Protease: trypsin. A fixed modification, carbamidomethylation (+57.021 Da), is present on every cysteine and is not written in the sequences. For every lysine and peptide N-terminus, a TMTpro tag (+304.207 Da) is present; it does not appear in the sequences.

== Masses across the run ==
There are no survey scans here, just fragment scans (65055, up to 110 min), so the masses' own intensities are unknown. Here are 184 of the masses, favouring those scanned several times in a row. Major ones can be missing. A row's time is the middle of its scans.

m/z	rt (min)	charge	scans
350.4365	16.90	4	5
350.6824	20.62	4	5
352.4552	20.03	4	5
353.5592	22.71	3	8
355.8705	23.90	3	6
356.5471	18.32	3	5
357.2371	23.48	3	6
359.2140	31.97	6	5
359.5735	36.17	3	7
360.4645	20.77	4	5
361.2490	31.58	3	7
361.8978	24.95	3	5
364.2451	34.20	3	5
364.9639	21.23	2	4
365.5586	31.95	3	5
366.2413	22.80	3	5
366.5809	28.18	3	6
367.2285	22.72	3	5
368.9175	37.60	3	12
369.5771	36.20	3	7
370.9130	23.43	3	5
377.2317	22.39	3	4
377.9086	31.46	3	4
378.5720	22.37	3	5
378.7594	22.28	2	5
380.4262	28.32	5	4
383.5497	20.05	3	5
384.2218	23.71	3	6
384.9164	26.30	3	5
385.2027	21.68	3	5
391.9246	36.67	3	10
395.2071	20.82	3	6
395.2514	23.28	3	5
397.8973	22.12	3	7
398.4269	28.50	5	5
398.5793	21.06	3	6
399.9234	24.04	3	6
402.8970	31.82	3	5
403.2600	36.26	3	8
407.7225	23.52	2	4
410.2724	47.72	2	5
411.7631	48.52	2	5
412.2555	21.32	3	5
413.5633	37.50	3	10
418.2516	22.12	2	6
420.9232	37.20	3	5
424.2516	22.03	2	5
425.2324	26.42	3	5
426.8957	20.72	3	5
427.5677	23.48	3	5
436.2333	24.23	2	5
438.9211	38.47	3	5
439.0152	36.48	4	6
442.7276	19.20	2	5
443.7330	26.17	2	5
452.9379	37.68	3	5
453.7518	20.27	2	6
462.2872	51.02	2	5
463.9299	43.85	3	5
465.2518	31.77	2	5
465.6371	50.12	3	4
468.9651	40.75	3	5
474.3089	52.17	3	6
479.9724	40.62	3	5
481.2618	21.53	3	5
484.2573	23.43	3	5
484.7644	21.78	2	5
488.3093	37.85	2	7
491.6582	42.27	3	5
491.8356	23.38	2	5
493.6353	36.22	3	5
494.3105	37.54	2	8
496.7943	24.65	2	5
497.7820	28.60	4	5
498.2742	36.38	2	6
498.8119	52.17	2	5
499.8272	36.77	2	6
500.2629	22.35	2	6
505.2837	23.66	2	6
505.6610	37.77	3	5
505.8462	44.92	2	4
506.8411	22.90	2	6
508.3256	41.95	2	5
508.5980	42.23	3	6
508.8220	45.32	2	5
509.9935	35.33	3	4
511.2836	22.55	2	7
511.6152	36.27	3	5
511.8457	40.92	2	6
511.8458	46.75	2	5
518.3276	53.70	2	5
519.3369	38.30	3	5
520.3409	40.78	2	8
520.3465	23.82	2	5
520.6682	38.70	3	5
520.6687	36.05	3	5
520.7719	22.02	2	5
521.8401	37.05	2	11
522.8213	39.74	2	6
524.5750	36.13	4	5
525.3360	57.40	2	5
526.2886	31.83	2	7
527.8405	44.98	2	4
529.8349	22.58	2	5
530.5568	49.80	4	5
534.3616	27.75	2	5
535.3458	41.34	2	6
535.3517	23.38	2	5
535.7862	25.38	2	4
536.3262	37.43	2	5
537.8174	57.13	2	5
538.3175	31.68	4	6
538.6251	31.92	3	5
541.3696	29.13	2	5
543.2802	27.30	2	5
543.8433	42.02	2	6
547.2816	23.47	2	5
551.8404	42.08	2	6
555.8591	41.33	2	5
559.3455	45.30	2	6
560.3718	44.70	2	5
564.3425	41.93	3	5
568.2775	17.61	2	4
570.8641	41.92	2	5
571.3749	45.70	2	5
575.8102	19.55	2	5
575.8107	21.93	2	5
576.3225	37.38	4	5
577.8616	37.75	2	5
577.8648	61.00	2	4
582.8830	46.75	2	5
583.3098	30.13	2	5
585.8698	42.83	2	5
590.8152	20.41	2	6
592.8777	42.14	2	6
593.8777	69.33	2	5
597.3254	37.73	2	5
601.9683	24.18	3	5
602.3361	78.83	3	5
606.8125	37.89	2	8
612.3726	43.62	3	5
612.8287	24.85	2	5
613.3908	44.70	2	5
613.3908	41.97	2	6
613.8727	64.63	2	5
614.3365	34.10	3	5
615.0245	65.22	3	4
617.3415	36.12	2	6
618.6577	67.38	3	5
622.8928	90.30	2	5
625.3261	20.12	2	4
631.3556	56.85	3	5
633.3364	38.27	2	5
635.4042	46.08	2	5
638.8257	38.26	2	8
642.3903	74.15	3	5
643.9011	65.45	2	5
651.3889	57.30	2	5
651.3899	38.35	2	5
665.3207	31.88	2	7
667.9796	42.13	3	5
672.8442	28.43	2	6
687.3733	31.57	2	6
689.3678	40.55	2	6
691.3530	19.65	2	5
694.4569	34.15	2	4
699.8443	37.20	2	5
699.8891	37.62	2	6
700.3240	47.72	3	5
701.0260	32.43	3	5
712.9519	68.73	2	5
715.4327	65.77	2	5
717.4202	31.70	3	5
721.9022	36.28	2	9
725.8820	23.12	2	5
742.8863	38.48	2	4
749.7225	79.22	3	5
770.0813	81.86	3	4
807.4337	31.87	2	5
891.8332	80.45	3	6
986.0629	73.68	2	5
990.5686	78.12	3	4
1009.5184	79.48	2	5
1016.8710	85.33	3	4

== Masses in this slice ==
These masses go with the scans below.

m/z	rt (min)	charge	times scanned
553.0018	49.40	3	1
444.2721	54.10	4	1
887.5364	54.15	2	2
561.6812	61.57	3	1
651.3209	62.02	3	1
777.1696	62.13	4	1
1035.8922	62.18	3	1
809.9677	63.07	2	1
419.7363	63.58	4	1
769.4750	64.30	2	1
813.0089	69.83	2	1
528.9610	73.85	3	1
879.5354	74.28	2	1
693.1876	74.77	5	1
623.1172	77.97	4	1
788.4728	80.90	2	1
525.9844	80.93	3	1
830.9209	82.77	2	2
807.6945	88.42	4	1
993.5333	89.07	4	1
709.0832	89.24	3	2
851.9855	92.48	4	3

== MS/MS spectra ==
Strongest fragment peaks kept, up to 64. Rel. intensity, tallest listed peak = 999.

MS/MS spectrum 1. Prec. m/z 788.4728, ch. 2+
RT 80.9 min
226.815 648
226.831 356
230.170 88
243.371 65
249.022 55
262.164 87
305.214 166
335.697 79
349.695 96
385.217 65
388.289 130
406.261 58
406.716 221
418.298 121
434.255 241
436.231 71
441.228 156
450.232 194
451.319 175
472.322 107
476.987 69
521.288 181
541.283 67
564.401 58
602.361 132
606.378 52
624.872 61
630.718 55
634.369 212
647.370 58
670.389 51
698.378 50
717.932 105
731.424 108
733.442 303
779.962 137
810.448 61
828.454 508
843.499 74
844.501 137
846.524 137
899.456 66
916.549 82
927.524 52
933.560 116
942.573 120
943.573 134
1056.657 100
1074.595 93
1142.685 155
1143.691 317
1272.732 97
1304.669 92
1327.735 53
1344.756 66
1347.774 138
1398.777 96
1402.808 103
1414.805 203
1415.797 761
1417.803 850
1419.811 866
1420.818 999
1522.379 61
Top hit: ESIVISLQNLR - 99%
What each peak is:
305.21  tag ion
385.22  y3-NH3
406.26  a1
434.26  b1
521.29  b2
606.38  a3
634.37  b3
733.44  b4
779.96  prec-NH3++
843.50  y7
846.52  b5
933.56  b6
942.57  y8
943.57  y8 isotope
1142.69  y10

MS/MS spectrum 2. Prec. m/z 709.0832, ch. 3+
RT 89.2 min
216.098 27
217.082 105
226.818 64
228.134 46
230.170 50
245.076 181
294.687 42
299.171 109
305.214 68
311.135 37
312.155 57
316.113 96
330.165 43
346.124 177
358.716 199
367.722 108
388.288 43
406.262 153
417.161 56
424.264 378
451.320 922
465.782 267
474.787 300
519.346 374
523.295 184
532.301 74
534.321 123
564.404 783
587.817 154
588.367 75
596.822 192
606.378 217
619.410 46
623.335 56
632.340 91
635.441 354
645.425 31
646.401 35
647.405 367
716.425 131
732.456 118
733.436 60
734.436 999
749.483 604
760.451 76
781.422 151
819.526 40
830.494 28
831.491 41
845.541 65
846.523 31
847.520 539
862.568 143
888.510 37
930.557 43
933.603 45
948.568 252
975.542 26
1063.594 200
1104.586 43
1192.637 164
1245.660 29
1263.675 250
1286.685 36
Top hit: TISQLTDEAINALK - 90% / TLSQLTDEAINALK - 5%
The I/L forms fit the peaks equally well.
What each peak is for the leading candidate:
216.10  int SQ
217.08  int TD
228.13  int IN
245.08  int DE
299.17  int AIN
305.21  tag ion
312.16  int LTD-H2O
316.11  int DEA
330.17  int LTD
346.12  int TDE
406.26  b1
417.16  int TDEA
451.32  y1
519.35  b2
564.40  y2
588.37  b3-H2O
606.38  b3
635.44  y3
716.43  b4-H2O
732.46  y4-NH3
734.44  b4
749.48  y4
819.53  a5
830.49  b5-NH3
845.54  y5-NH3
847.52  b5
862.57  y5
930.56  b6-H2O
933.60  y6
948.57  b6
1063.59  b7
1192.64  b8
1245.66  b9-H2O
1263.68  b9

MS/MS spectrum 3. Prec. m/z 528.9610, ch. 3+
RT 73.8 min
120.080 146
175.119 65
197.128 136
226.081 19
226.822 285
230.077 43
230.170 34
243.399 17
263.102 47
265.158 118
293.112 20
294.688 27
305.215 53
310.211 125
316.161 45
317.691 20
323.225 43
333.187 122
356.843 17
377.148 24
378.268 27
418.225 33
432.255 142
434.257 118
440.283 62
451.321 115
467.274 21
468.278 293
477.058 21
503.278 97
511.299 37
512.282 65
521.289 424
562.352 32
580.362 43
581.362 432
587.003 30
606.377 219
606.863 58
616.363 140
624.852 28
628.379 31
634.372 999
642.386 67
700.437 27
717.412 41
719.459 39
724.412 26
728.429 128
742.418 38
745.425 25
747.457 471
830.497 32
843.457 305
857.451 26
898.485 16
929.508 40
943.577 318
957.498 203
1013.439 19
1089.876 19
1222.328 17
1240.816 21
Top hit: YLFDNVPVGTR - 99%
What each peak is:
120.08  F immonium
175.12  y1
265.16  y5++
305.22  tag ion
316.16  y3-NH3
333.19  y3
377.15  int FDN
432.26  y4
440.28  a1
468.28  b1
511.30  y5-H2O
512.28  y5-NH3
581.36  b2
628.38  y6
700.44  a3
724.41  y7-H2O
728.43  b3
742.42  y7
843.46  b4
857.45  y8
929.51  a5
957.50  b5

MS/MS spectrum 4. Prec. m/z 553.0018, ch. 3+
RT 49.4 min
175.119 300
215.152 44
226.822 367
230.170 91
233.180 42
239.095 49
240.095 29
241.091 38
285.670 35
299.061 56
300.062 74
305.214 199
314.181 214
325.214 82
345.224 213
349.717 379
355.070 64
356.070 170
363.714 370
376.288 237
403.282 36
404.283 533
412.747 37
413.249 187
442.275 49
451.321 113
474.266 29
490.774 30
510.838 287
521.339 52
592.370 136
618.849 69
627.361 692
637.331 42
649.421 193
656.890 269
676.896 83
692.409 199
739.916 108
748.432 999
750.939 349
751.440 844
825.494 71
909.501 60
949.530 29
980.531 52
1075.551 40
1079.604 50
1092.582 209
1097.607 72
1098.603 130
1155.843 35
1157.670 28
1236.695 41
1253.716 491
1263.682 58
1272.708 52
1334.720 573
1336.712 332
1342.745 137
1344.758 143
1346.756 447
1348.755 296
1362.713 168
Top hit: VPSKYEAVR - 99%
What each peak is:
175.12  y1
305.21  tag ion
345.22  y3
376.29  a1
404.28  b1
474.27  y4
510.84  b4++
592.37  b5++
618.85  y8-NH3++
627.36  y8++
637.33  y5
656.89  b6++
692.41  b7++
909.50  int PSKYE
980.53  int PSKYEA
1236.70  y8-NH3
1253.72  y8

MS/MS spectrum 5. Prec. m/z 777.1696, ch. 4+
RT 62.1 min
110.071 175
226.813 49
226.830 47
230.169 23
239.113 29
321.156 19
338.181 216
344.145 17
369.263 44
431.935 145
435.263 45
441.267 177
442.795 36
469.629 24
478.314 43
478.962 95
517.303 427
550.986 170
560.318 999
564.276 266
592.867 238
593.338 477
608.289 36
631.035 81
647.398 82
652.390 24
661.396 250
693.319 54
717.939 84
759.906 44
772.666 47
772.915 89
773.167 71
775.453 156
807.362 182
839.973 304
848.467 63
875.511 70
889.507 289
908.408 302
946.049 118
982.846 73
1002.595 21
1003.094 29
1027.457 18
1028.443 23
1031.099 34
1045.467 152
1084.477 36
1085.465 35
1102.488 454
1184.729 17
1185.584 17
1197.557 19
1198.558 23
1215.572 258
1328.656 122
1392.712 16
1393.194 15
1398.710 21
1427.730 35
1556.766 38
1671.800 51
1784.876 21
Top hit: KFAQTHIDEVIIGHTNEPEYR - 99%
What each peak is:
110.07  H immonium
239.11  int TH
321.16  y2-NH3
338.18  y2
344.15  int DEV
369.26  b1++
441.27  b6+++
442.80  b2++
478.31  b3++
478.96  b7+++
517.30  b8+++
560.32  b9+++
564.28  y4
592.87  b5++
593.34  b10+++
608.29  y10++
631.04  b11+++
652.39  b6-H2O++
661.40  b6++
693.32  y5
717.94  b7++
772.67  prec-H2O++++
772.92  prec-NH3++++
773.17  prec-NH3++++ isotope
775.45  b8++
807.36  y6
839.97  b9++
889.51  b10++
908.41  y7
946.05  b11++
1002.60  b12++
1003.09  b12++ isotope
1027.46  y8-H2O
1028.44  y8-NH3
1031.10  b13++
1045.47  y8
1084.48  y9-H2O
1085.47  y9-NH3
1102.49  y9
1184.73  b5
1197.56  y10-H2O
1198.56  y10-H2O isotope
1215.57  y10
1328.66  y11
1427.73  y12
1556.77  y13
1671.80  y14
1784.88  y15

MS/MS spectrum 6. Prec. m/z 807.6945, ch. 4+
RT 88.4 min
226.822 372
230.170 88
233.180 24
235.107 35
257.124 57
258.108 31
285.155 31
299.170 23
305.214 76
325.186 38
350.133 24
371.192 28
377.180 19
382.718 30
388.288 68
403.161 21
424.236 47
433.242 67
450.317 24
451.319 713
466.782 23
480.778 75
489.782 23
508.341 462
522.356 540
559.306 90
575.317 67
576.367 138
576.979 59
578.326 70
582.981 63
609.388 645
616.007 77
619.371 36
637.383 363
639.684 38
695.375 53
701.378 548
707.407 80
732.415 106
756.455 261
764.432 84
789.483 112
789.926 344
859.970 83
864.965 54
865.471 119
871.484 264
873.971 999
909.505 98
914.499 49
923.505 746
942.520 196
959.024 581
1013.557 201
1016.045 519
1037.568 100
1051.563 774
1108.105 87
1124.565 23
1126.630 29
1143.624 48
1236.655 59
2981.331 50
Top hit: GTLMGTLDTIRDPAVANAIAADFSAK - 99%
What each peak is:
235.11  int FS
257.12  int ANA
258.11  int AAD
285.16  int VAN
299.17  int NAI
305.21  tag ion
350.13  int DFS
371.19  int IAAD
451.32  y1
522.36  y2
576.37  b3
609.39  y3
707.41  b4
732.42  b11++
756.46  y4
764.43  b5
789.93  b12++
864.97  b14-H2O++
865.47  b6
871.48  y5
873.97  b14++
914.50  b15-H2O++
923.51  b15++
942.52  y6
959.02  b16++
1013.56  y7
1016.05  b17++
1051.56  b18++
1108.11  b19++
1126.63  y8
1143.62  b20++
1236.66  b22++

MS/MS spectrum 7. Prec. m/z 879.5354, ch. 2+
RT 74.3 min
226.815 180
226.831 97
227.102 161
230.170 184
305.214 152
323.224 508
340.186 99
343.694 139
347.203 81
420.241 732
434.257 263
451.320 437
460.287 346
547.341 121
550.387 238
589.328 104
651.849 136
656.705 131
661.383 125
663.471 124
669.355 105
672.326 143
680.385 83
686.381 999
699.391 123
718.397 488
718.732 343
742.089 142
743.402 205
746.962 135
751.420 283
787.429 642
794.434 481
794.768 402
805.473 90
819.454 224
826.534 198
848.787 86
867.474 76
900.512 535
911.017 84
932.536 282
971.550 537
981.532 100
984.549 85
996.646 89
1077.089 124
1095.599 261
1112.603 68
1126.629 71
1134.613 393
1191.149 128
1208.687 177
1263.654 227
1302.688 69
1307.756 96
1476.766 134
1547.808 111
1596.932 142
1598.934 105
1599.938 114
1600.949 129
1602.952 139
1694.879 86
Top hit: EINTGIYIVK - 99%
What each peak is:
305.21  tag ion
434.26  b1
451.32  y1
547.34  b2
550.39  y2
661.38  b3
663.47  y3
819.45  b5
826.53  y4
932.54  b6
996.65  y6
1095.60  b7
1208.69  b8
1307.76  b9

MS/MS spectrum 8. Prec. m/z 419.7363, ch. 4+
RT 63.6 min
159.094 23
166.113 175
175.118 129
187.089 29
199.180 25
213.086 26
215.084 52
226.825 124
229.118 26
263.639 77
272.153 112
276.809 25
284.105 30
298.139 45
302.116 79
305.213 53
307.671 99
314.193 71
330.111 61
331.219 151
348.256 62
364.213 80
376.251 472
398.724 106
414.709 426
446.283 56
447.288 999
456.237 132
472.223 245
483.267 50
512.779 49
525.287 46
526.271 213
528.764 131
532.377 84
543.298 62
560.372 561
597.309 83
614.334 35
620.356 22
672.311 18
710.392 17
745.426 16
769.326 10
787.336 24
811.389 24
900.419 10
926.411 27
Top hit: AALIDCLAPDRR via the M+1 peak - 99%
What each peak is:
166.11  y2++
175.12  y1
213.09  int PD
229.12  int ID
263.64  y4-NH3++
272.15  y4++
305.21  tag ion
307.67  y5++
314.19  y2-NH3
331.22  y2
348.26  a1
364.21  y6++
376.25  b1
447.29  b2
525.29  y4-H2O
526.27  y4-NH3
532.38  a3
543.30  y4
560.37  b3
597.31  y5-NH3
614.33  y5
710.39  y6-NH3

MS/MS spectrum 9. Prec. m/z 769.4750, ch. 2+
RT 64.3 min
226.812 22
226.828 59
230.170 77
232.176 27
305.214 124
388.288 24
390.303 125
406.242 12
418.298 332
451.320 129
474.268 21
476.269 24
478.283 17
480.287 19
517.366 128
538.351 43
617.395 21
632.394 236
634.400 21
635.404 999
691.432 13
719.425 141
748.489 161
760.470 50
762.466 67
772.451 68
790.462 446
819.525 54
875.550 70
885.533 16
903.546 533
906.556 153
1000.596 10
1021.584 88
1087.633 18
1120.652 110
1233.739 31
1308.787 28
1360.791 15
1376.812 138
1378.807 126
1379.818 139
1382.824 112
Top hit: IVDSALPSK - 99%
What each peak is:
305.21  tag ion
390.30  a1
418.30  b1
451.32  y1
517.37  b2
538.35  y2
617.40  y3-H2O
632.39  b3
635.40  y3
691.43  a4
719.43  b4
748.49  y4
760.47  prec-H2O++
762.47  a5
772.45  b5-H2O
790.46  b5
819.53  y5
875.55  a6
885.53  b6-H2O
903.55  b6
906.56  y6
1000.60  b7
1021.58  y7
1087.63  b8
1120.65  y8

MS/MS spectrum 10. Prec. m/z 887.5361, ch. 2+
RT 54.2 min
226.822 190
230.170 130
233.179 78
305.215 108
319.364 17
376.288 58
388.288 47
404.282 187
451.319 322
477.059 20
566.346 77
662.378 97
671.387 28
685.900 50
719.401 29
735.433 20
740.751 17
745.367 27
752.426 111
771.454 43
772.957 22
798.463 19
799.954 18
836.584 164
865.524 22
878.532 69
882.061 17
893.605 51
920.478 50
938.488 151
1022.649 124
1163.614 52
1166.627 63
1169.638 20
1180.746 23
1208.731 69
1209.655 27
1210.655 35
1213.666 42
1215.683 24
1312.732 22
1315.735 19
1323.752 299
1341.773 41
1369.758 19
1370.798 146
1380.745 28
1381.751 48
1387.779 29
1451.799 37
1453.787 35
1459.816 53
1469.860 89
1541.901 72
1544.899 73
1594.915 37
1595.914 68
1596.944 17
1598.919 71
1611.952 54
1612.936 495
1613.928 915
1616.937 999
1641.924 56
Top hit: VKGEWDK - 99%
What each peak is:
305.22  tag ion
376.29  a1
404.28  b1
451.32  y1
566.35  y2
662.38  b6++
685.90  y6++
752.43  y3
836.58  b2
878.53  prec-H2O++
893.61  b3
920.48  y5-H2O
938.49  y5
1022.65  b4
1208.73  b5
1323.75  b6
1370.80  y6

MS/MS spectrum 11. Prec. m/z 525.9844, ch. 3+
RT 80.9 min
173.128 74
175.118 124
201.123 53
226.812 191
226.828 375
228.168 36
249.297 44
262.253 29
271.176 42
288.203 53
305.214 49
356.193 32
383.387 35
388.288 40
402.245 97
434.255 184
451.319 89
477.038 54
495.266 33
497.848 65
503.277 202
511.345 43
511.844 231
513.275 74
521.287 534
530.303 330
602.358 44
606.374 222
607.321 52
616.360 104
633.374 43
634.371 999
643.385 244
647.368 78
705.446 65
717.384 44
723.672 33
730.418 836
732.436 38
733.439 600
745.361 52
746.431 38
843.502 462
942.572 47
The same neutral mass as scan 1, in a different charge state and at about the same time. Shared peaks include that scan's b1, b2, b3, b4, y7 and y8.
Top hit: ESIVISLQNLR - 99%
What each peak is:
173.13  int SI-CO
175.12  y1
201.12  int SI
271.18  y2-NH3
288.20  y2
305.21  tag ion
356.19  int LQN
402.25  y3
434.26  b1
503.28  b2-H2O
513.28  y4-NH3
521.29  b2
530.30  y4
606.37  a3
616.36  b3-H2O
634.37  b3
643.39  y5
705.45  a4
730.42  y6
733.44  b4
843.50  y7
942.57  y8

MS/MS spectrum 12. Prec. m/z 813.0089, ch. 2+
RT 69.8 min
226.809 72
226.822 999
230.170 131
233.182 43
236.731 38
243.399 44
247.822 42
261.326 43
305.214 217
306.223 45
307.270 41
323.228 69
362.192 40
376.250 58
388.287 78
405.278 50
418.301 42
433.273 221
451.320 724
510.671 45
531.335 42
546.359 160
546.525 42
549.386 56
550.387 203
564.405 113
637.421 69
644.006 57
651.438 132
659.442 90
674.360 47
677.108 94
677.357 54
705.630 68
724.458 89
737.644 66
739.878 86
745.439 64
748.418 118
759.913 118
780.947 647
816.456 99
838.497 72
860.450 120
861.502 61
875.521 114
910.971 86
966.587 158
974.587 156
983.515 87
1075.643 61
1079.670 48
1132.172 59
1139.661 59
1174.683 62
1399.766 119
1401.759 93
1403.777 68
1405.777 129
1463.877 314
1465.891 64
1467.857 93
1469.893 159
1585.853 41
Top hit: QLISEVTVK - 99%
What each peak is:
305.21  tag ion
405.28  a1
433.27  b1
451.32  y1
531.34  y7-H2O++
546.36  b2
550.39  y2
651.44  y3
659.44  b3
875.52  b5
966.59  y6
974.59  b6
1075.64  b7
1079.67  y7
1174.68  b8

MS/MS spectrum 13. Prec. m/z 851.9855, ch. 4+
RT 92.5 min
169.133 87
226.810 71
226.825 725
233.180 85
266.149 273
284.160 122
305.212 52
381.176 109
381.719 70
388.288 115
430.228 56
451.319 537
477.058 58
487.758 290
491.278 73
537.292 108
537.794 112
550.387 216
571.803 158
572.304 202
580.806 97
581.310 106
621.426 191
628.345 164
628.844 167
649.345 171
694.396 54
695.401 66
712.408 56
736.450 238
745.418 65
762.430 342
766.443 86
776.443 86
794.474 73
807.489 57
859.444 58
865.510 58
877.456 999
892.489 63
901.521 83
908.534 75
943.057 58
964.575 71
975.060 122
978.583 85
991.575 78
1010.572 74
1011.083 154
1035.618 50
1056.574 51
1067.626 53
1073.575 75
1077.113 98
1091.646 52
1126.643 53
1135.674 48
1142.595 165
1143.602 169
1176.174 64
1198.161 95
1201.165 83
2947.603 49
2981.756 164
Top hit: DATGIDPVSLIAFDKVVM(ox)TADAVK - 90%
What each peak is:
266.15  int PVS-H2O
284.16  int PVS
305.21  tag ion
451.32  y1
491.28  b2
550.39  y2
621.43  y3
649.35  b4
695.40  int FDK
736.45  y4
762.43  b5
766.44  int AFDK
794.47  int FDKV
807.49  y5
859.44  b6-H2O
877.46  b6
908.53  y6
991.58  y7-CH4SO
1073.58  b8
1142.60  b9-H2O
1143.60  b9-H2O isotope

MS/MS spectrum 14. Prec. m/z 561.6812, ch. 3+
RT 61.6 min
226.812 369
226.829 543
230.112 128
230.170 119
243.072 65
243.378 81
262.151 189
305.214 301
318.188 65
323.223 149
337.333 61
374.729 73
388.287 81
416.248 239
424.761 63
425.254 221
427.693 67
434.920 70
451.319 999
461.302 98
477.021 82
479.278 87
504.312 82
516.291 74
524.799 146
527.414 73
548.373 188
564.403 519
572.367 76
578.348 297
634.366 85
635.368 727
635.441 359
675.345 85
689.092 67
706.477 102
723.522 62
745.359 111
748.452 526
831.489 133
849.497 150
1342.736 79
Top hit: SSVGLTQAALK - 99%
What each peak is:
230.11  int TQ
305.21  tag ion
451.32  y1
479.28  b2
564.40  y2
578.35  b3
635.37  b4
635.44  y3
706.48  y4
748.45  b5
831.49  b6-H2O
849.50  b6

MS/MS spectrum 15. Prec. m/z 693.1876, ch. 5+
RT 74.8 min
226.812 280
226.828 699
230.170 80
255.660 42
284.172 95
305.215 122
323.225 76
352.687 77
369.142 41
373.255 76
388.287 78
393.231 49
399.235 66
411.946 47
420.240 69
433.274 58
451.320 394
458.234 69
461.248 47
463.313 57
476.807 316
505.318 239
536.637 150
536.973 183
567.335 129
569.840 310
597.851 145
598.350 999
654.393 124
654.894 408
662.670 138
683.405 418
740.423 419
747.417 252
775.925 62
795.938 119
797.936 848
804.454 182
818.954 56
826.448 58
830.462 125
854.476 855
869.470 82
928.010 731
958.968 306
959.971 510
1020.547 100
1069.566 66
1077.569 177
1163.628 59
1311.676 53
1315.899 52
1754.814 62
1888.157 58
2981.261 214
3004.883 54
Top hit: GASKGEGLGNQFLTNIRETEAIGHVVR - 99%
What each peak is:
255.66  y4++
284.17  y5++
305.22  tag ion
373.26  y3
399.24  int IRE
433.27  b2
476.81  b4++
505.32  b5++
567.34  y5
569.84  b6++
598.35  b7++
654.89  b8++
683.41  b9++
740.42  b10++
747.42  y13++
795.94  b11-NH3++
797.94  y14++
804.45  b11++
854.48  y15++
869.47  b12-NH3++
928.01  y16++
1077.57  y19++

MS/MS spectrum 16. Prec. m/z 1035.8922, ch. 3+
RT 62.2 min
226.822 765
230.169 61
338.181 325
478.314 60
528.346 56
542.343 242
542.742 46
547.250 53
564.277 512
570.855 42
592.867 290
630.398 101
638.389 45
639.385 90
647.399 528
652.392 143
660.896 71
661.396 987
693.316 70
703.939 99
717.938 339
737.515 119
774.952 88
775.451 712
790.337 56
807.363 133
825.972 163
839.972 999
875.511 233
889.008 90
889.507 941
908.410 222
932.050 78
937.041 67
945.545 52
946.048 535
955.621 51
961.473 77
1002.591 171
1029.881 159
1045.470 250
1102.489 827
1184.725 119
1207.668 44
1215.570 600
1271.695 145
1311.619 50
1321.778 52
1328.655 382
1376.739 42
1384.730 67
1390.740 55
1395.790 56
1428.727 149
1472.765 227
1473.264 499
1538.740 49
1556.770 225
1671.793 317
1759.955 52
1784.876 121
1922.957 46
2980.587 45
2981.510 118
Same neutral mass as scan 5, at another charge and at about the same time. Shared peaks include that scan's y7, y8, y9, y10, y11, y13, y14 and y15.
Top hit: KFAQTHIDEVIIGHTNEPEYR - 99%
What each peak is:
338.18  y2
478.31  b3++
542.34  b4++
542.74  y9-H2O++
547.25  y4-NH3
564.28  y4
592.87  b5++
652.39  b6-H2O++
661.40  b6++
693.32  y5
717.94  b7++
737.52  b1
775.45  b8++
790.34  y6-NH3
807.36  y6
839.97  b9++
889.51  b10++
908.41  y7
937.04  b11-H2O++
946.05  b11++
955.62  b3
961.47  y16++
1002.59  b12++
1029.88  prec-H2O+++
1045.47  y8
1102.49  y9
1184.73  b5
1215.57  y10
1271.70  b17++
1311.62  y11-NH3
1321.78  b6
1328.66  y11
1556.77  y13
1671.79  y14
1784.88  y15

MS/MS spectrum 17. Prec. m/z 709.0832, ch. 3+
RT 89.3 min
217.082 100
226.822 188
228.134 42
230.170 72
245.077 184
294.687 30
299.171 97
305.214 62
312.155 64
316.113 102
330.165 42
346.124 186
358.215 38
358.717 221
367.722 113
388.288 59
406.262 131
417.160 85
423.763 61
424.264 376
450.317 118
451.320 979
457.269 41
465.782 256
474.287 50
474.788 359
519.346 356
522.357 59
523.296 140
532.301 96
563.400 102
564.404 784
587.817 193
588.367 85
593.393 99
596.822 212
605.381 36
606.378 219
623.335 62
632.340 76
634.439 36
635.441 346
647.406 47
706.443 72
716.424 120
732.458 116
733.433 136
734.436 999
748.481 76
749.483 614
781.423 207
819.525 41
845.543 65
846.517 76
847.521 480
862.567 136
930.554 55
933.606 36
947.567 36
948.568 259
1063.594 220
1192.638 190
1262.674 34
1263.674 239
The same precursor as scan 2 and at about the same time. The peaks in common include scan 2's b8, b9, y1, y2, y3, y4, y5 and y6.
Top hit: TISQLTDEAINALK - 90% / TLSQLTDEAINALK - 5%
The I/L forms fit the peaks equally well.
What each peak is for the leading candidate:
217.08  int TD
228.13  int IN
245.08  int DE
299.17  int AIN
305.21  tag ion
312.16  int LTD-H2O
316.11  int DEA
330.17  int LTD
346.12  int TDE
406.26  b1
417.16  int TDEA
451.32  y1
519.35  b2
564.40  y2
588.37  b3-H2O
606.38  b3
635.44  y3
706.44  a4
716.42  b4-H2O
732.46  y4-NH3
734.44  b4
749.48  y4
819.53  a5
845.54  y5-NH3
847.52  b5
862.57  y5
930.55  b6-H2O
933.61  y6
948.57  b6
1063.59  b7
1192.64  b8
1263.67  b9

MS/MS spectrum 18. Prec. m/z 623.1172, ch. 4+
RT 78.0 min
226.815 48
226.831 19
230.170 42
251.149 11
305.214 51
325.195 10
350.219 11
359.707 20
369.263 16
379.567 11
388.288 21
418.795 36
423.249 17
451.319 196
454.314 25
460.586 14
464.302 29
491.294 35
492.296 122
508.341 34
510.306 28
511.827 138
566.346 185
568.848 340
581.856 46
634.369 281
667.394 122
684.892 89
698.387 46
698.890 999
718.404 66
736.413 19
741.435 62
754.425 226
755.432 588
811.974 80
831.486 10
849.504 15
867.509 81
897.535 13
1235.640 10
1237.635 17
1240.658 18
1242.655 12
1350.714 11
Top hit: KVADNMELILSTDK - 99%
What each peak is:
305.21  tag ion
325.20  y3-H2O++
369.26  b1++
418.80  b2++
451.32  y1
454.31  b3++
511.83  b4++
566.35  y2
568.85  b5++
634.37  b6++
667.39  y3
698.89  b7++
736.41  y4-H2O
754.43  y4
755.43  b8++
811.97  b9++
849.50  y5-H2O
867.51  y5

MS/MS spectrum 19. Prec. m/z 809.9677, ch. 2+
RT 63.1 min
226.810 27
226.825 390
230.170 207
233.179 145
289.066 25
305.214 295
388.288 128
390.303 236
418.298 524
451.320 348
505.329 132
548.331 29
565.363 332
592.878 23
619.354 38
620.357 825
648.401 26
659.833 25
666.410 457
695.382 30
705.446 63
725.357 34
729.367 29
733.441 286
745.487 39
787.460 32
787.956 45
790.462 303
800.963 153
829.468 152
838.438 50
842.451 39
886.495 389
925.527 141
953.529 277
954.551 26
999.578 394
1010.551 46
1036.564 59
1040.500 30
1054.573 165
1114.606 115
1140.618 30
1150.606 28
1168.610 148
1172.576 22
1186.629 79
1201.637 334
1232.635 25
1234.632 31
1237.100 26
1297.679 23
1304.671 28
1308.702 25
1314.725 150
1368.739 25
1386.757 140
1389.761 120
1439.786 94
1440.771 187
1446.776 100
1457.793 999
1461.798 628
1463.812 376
Top hit: LSDLGYTNK - 99%
What each peak is:
305.21  tag ion
390.30  a1
418.30  b1
451.32  y1
505.33  b2
548.33  y2-NH3
565.36  y2
620.36  b3
648.40  y3-H2O
666.41  y3
705.45  a4
733.44  b4
790.46  b5
800.96  prec-H2O++
829.47  y4
886.50  y5
925.53  a6
953.53  b6
999.58  y6
1036.56  b7-H2O
1054.57  b7
1114.61  y7
1140.62  a8
1150.61  b8-H2O
1168.61  b8
1201.64  y8

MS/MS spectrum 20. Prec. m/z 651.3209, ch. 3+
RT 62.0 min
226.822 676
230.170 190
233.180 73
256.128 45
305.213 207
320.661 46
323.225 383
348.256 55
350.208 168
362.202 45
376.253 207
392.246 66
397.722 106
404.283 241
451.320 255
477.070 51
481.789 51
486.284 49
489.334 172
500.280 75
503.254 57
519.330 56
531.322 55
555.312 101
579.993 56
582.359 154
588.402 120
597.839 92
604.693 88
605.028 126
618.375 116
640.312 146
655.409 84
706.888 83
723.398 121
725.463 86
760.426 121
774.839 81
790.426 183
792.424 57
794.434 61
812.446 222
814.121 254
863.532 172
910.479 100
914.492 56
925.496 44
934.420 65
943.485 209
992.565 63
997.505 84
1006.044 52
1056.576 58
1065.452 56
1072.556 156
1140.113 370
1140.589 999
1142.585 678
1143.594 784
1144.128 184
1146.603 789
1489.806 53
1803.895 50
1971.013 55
Top hit: VPPGMTMMYHAQER - 90%
What each peak is:
305.21  tag ion
320.66  y5++
404.28  b1
503.25  y4
640.31  y5
655.41  b4
774.84  y13++
934.42  y7
1065.45  y8
Likely co-fragmented peptide: SYVSAMIAR, 2+, precursor 651.36. Ions: b2 555.31, b5 812.45, y8 910.48, b6 943.49, b7 1056.58

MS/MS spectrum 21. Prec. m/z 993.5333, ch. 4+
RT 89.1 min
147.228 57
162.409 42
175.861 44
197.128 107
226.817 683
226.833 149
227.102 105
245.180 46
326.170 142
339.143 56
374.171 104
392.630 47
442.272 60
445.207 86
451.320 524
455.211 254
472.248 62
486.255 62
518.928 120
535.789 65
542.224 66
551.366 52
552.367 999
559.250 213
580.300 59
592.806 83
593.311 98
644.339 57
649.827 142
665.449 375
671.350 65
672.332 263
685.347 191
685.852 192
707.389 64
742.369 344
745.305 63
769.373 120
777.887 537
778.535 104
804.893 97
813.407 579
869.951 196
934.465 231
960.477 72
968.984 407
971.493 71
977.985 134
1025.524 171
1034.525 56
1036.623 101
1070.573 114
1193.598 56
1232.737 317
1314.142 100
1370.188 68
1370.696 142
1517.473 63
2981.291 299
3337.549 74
Top hit: HHQTYVNNANAALESLPEFANLPVEELITK - 99%
What each peak is:
197.13  int PV
227.10  int PE
326.17  int PVE
374.17  int PEF
442.27  b1
445.21  int PEFA
451.32  y1
455.21  int PVEE
486.26  b5++
518.93  b11+++
535.79  b6++
552.37  y2
559.25  int PEFAN
580.30  b13+++
592.81  b7++
593.31  b7++ isotope
649.83  b8++
665.45  y3
672.33  int PEFANL
685.35  b9++
685.85  b9++ isotope
707.39  b3
742.37  b10++
769.37  b11-NH3++
777.89  b11++
778.54  y4
804.89  b12-NH3++
813.41  b12++
869.95  b13++
934.47  b14++
968.98  b15-H2O++
971.49  b5
977.99  b15++
1025.52  b16-H2O++
1034.53  b16++
1036.62  y6
1070.57  b6
1232.74  y8
1370.19  b22++
1370.70  b22++ isotope

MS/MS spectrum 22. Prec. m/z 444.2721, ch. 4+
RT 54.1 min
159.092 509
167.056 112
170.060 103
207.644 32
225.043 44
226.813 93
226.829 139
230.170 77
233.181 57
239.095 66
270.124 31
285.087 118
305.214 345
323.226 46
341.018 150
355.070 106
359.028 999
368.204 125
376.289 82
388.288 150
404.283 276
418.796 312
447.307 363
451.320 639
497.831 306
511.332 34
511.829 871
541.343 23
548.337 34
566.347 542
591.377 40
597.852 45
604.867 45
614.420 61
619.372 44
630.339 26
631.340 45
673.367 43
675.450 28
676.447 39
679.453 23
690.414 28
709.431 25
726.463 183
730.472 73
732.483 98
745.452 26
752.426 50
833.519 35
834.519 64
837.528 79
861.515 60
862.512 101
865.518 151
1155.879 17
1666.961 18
The same neutral mass as scan 10, at another charge and at about the same time. Recurring here: that scan's b1, y1, y2 and y3.
Top hit: VKGEWDK - 99%
What each peak is:
159.09  W immonium
305.21  tag ion
368.20  y3-NH3++
376.29  a1
404.28  b1
418.80  b2++
447.31  b3++
451.32  y1
511.83  b4++
548.34  y2-H2O
566.35  y2
604.87  b5++
619.37  int KGE
752.43  y3

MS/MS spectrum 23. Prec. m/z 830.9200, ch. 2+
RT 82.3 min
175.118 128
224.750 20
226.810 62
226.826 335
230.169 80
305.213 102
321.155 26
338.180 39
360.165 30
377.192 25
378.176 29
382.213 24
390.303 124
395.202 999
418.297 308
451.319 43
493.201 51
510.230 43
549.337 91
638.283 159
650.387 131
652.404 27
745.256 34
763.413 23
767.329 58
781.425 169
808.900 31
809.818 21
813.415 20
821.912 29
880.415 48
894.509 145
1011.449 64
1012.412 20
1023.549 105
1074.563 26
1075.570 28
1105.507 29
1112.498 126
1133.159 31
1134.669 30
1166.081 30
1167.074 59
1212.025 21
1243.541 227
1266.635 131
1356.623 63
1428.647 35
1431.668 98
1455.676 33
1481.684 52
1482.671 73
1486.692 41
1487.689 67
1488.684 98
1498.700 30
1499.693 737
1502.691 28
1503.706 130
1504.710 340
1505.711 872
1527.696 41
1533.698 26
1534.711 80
Top hit: LMTMLEQDGYR - 99%
What each peak is:
175.12  y1
305.21  tag ion
321.16  y2-NH3
338.18  y2
377.19  y3-H2O
378.18  y3-NH3
390.30  a1
395.20  y3
418.30  b1
493.20  y4-NH3
510.23  y4
549.34  b2
638.28  y5
650.39  b3
763.41  b4-H2O
767.33  y6
781.43  b4
821.91  prec-H2O++
880.42  y7
894.51  b5
1011.45  y8
1023.55  b6
1112.50  y9
1243.54  y10
1266.64  b8

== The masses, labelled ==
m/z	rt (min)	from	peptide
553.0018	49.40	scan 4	VPSKYEAVR
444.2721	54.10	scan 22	VKGEWDK
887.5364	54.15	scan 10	VKGEWDK
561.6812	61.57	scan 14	SSVGLTQAALK
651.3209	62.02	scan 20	VPPGMTMMYHAQER
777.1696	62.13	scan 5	KFAQTHIDEVIIGHTNEPEYR
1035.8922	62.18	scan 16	KFAQTHIDEVIIGHTNEPEYR
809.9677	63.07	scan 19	LSDLGYTNK
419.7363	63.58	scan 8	AALIDCLAPDRR via the M+1 peak
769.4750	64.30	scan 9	IVDSALPSK
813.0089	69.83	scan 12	QLISEVTVK
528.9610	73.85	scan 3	YLFDNVPVGTR
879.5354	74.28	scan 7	EINTGIYIVK
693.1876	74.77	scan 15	GASKGEGLGNQFLTNIRETEAIGHVVR
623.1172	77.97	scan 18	KVADNMELILSTDK
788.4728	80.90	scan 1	ESIVISLQNLR
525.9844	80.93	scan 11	ESIVISLQNLR
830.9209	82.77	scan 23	LMTMLEQDGYR
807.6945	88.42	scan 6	GTLMGTLDTIRDPAVANAIAADFSAK
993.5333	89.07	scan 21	HHQTYVNNANAALESLPEFANLPVEELITK
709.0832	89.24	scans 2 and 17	TISQLTDEAINALK
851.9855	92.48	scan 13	DATGIDPVSLIAFDKVVM(ox)TADAVK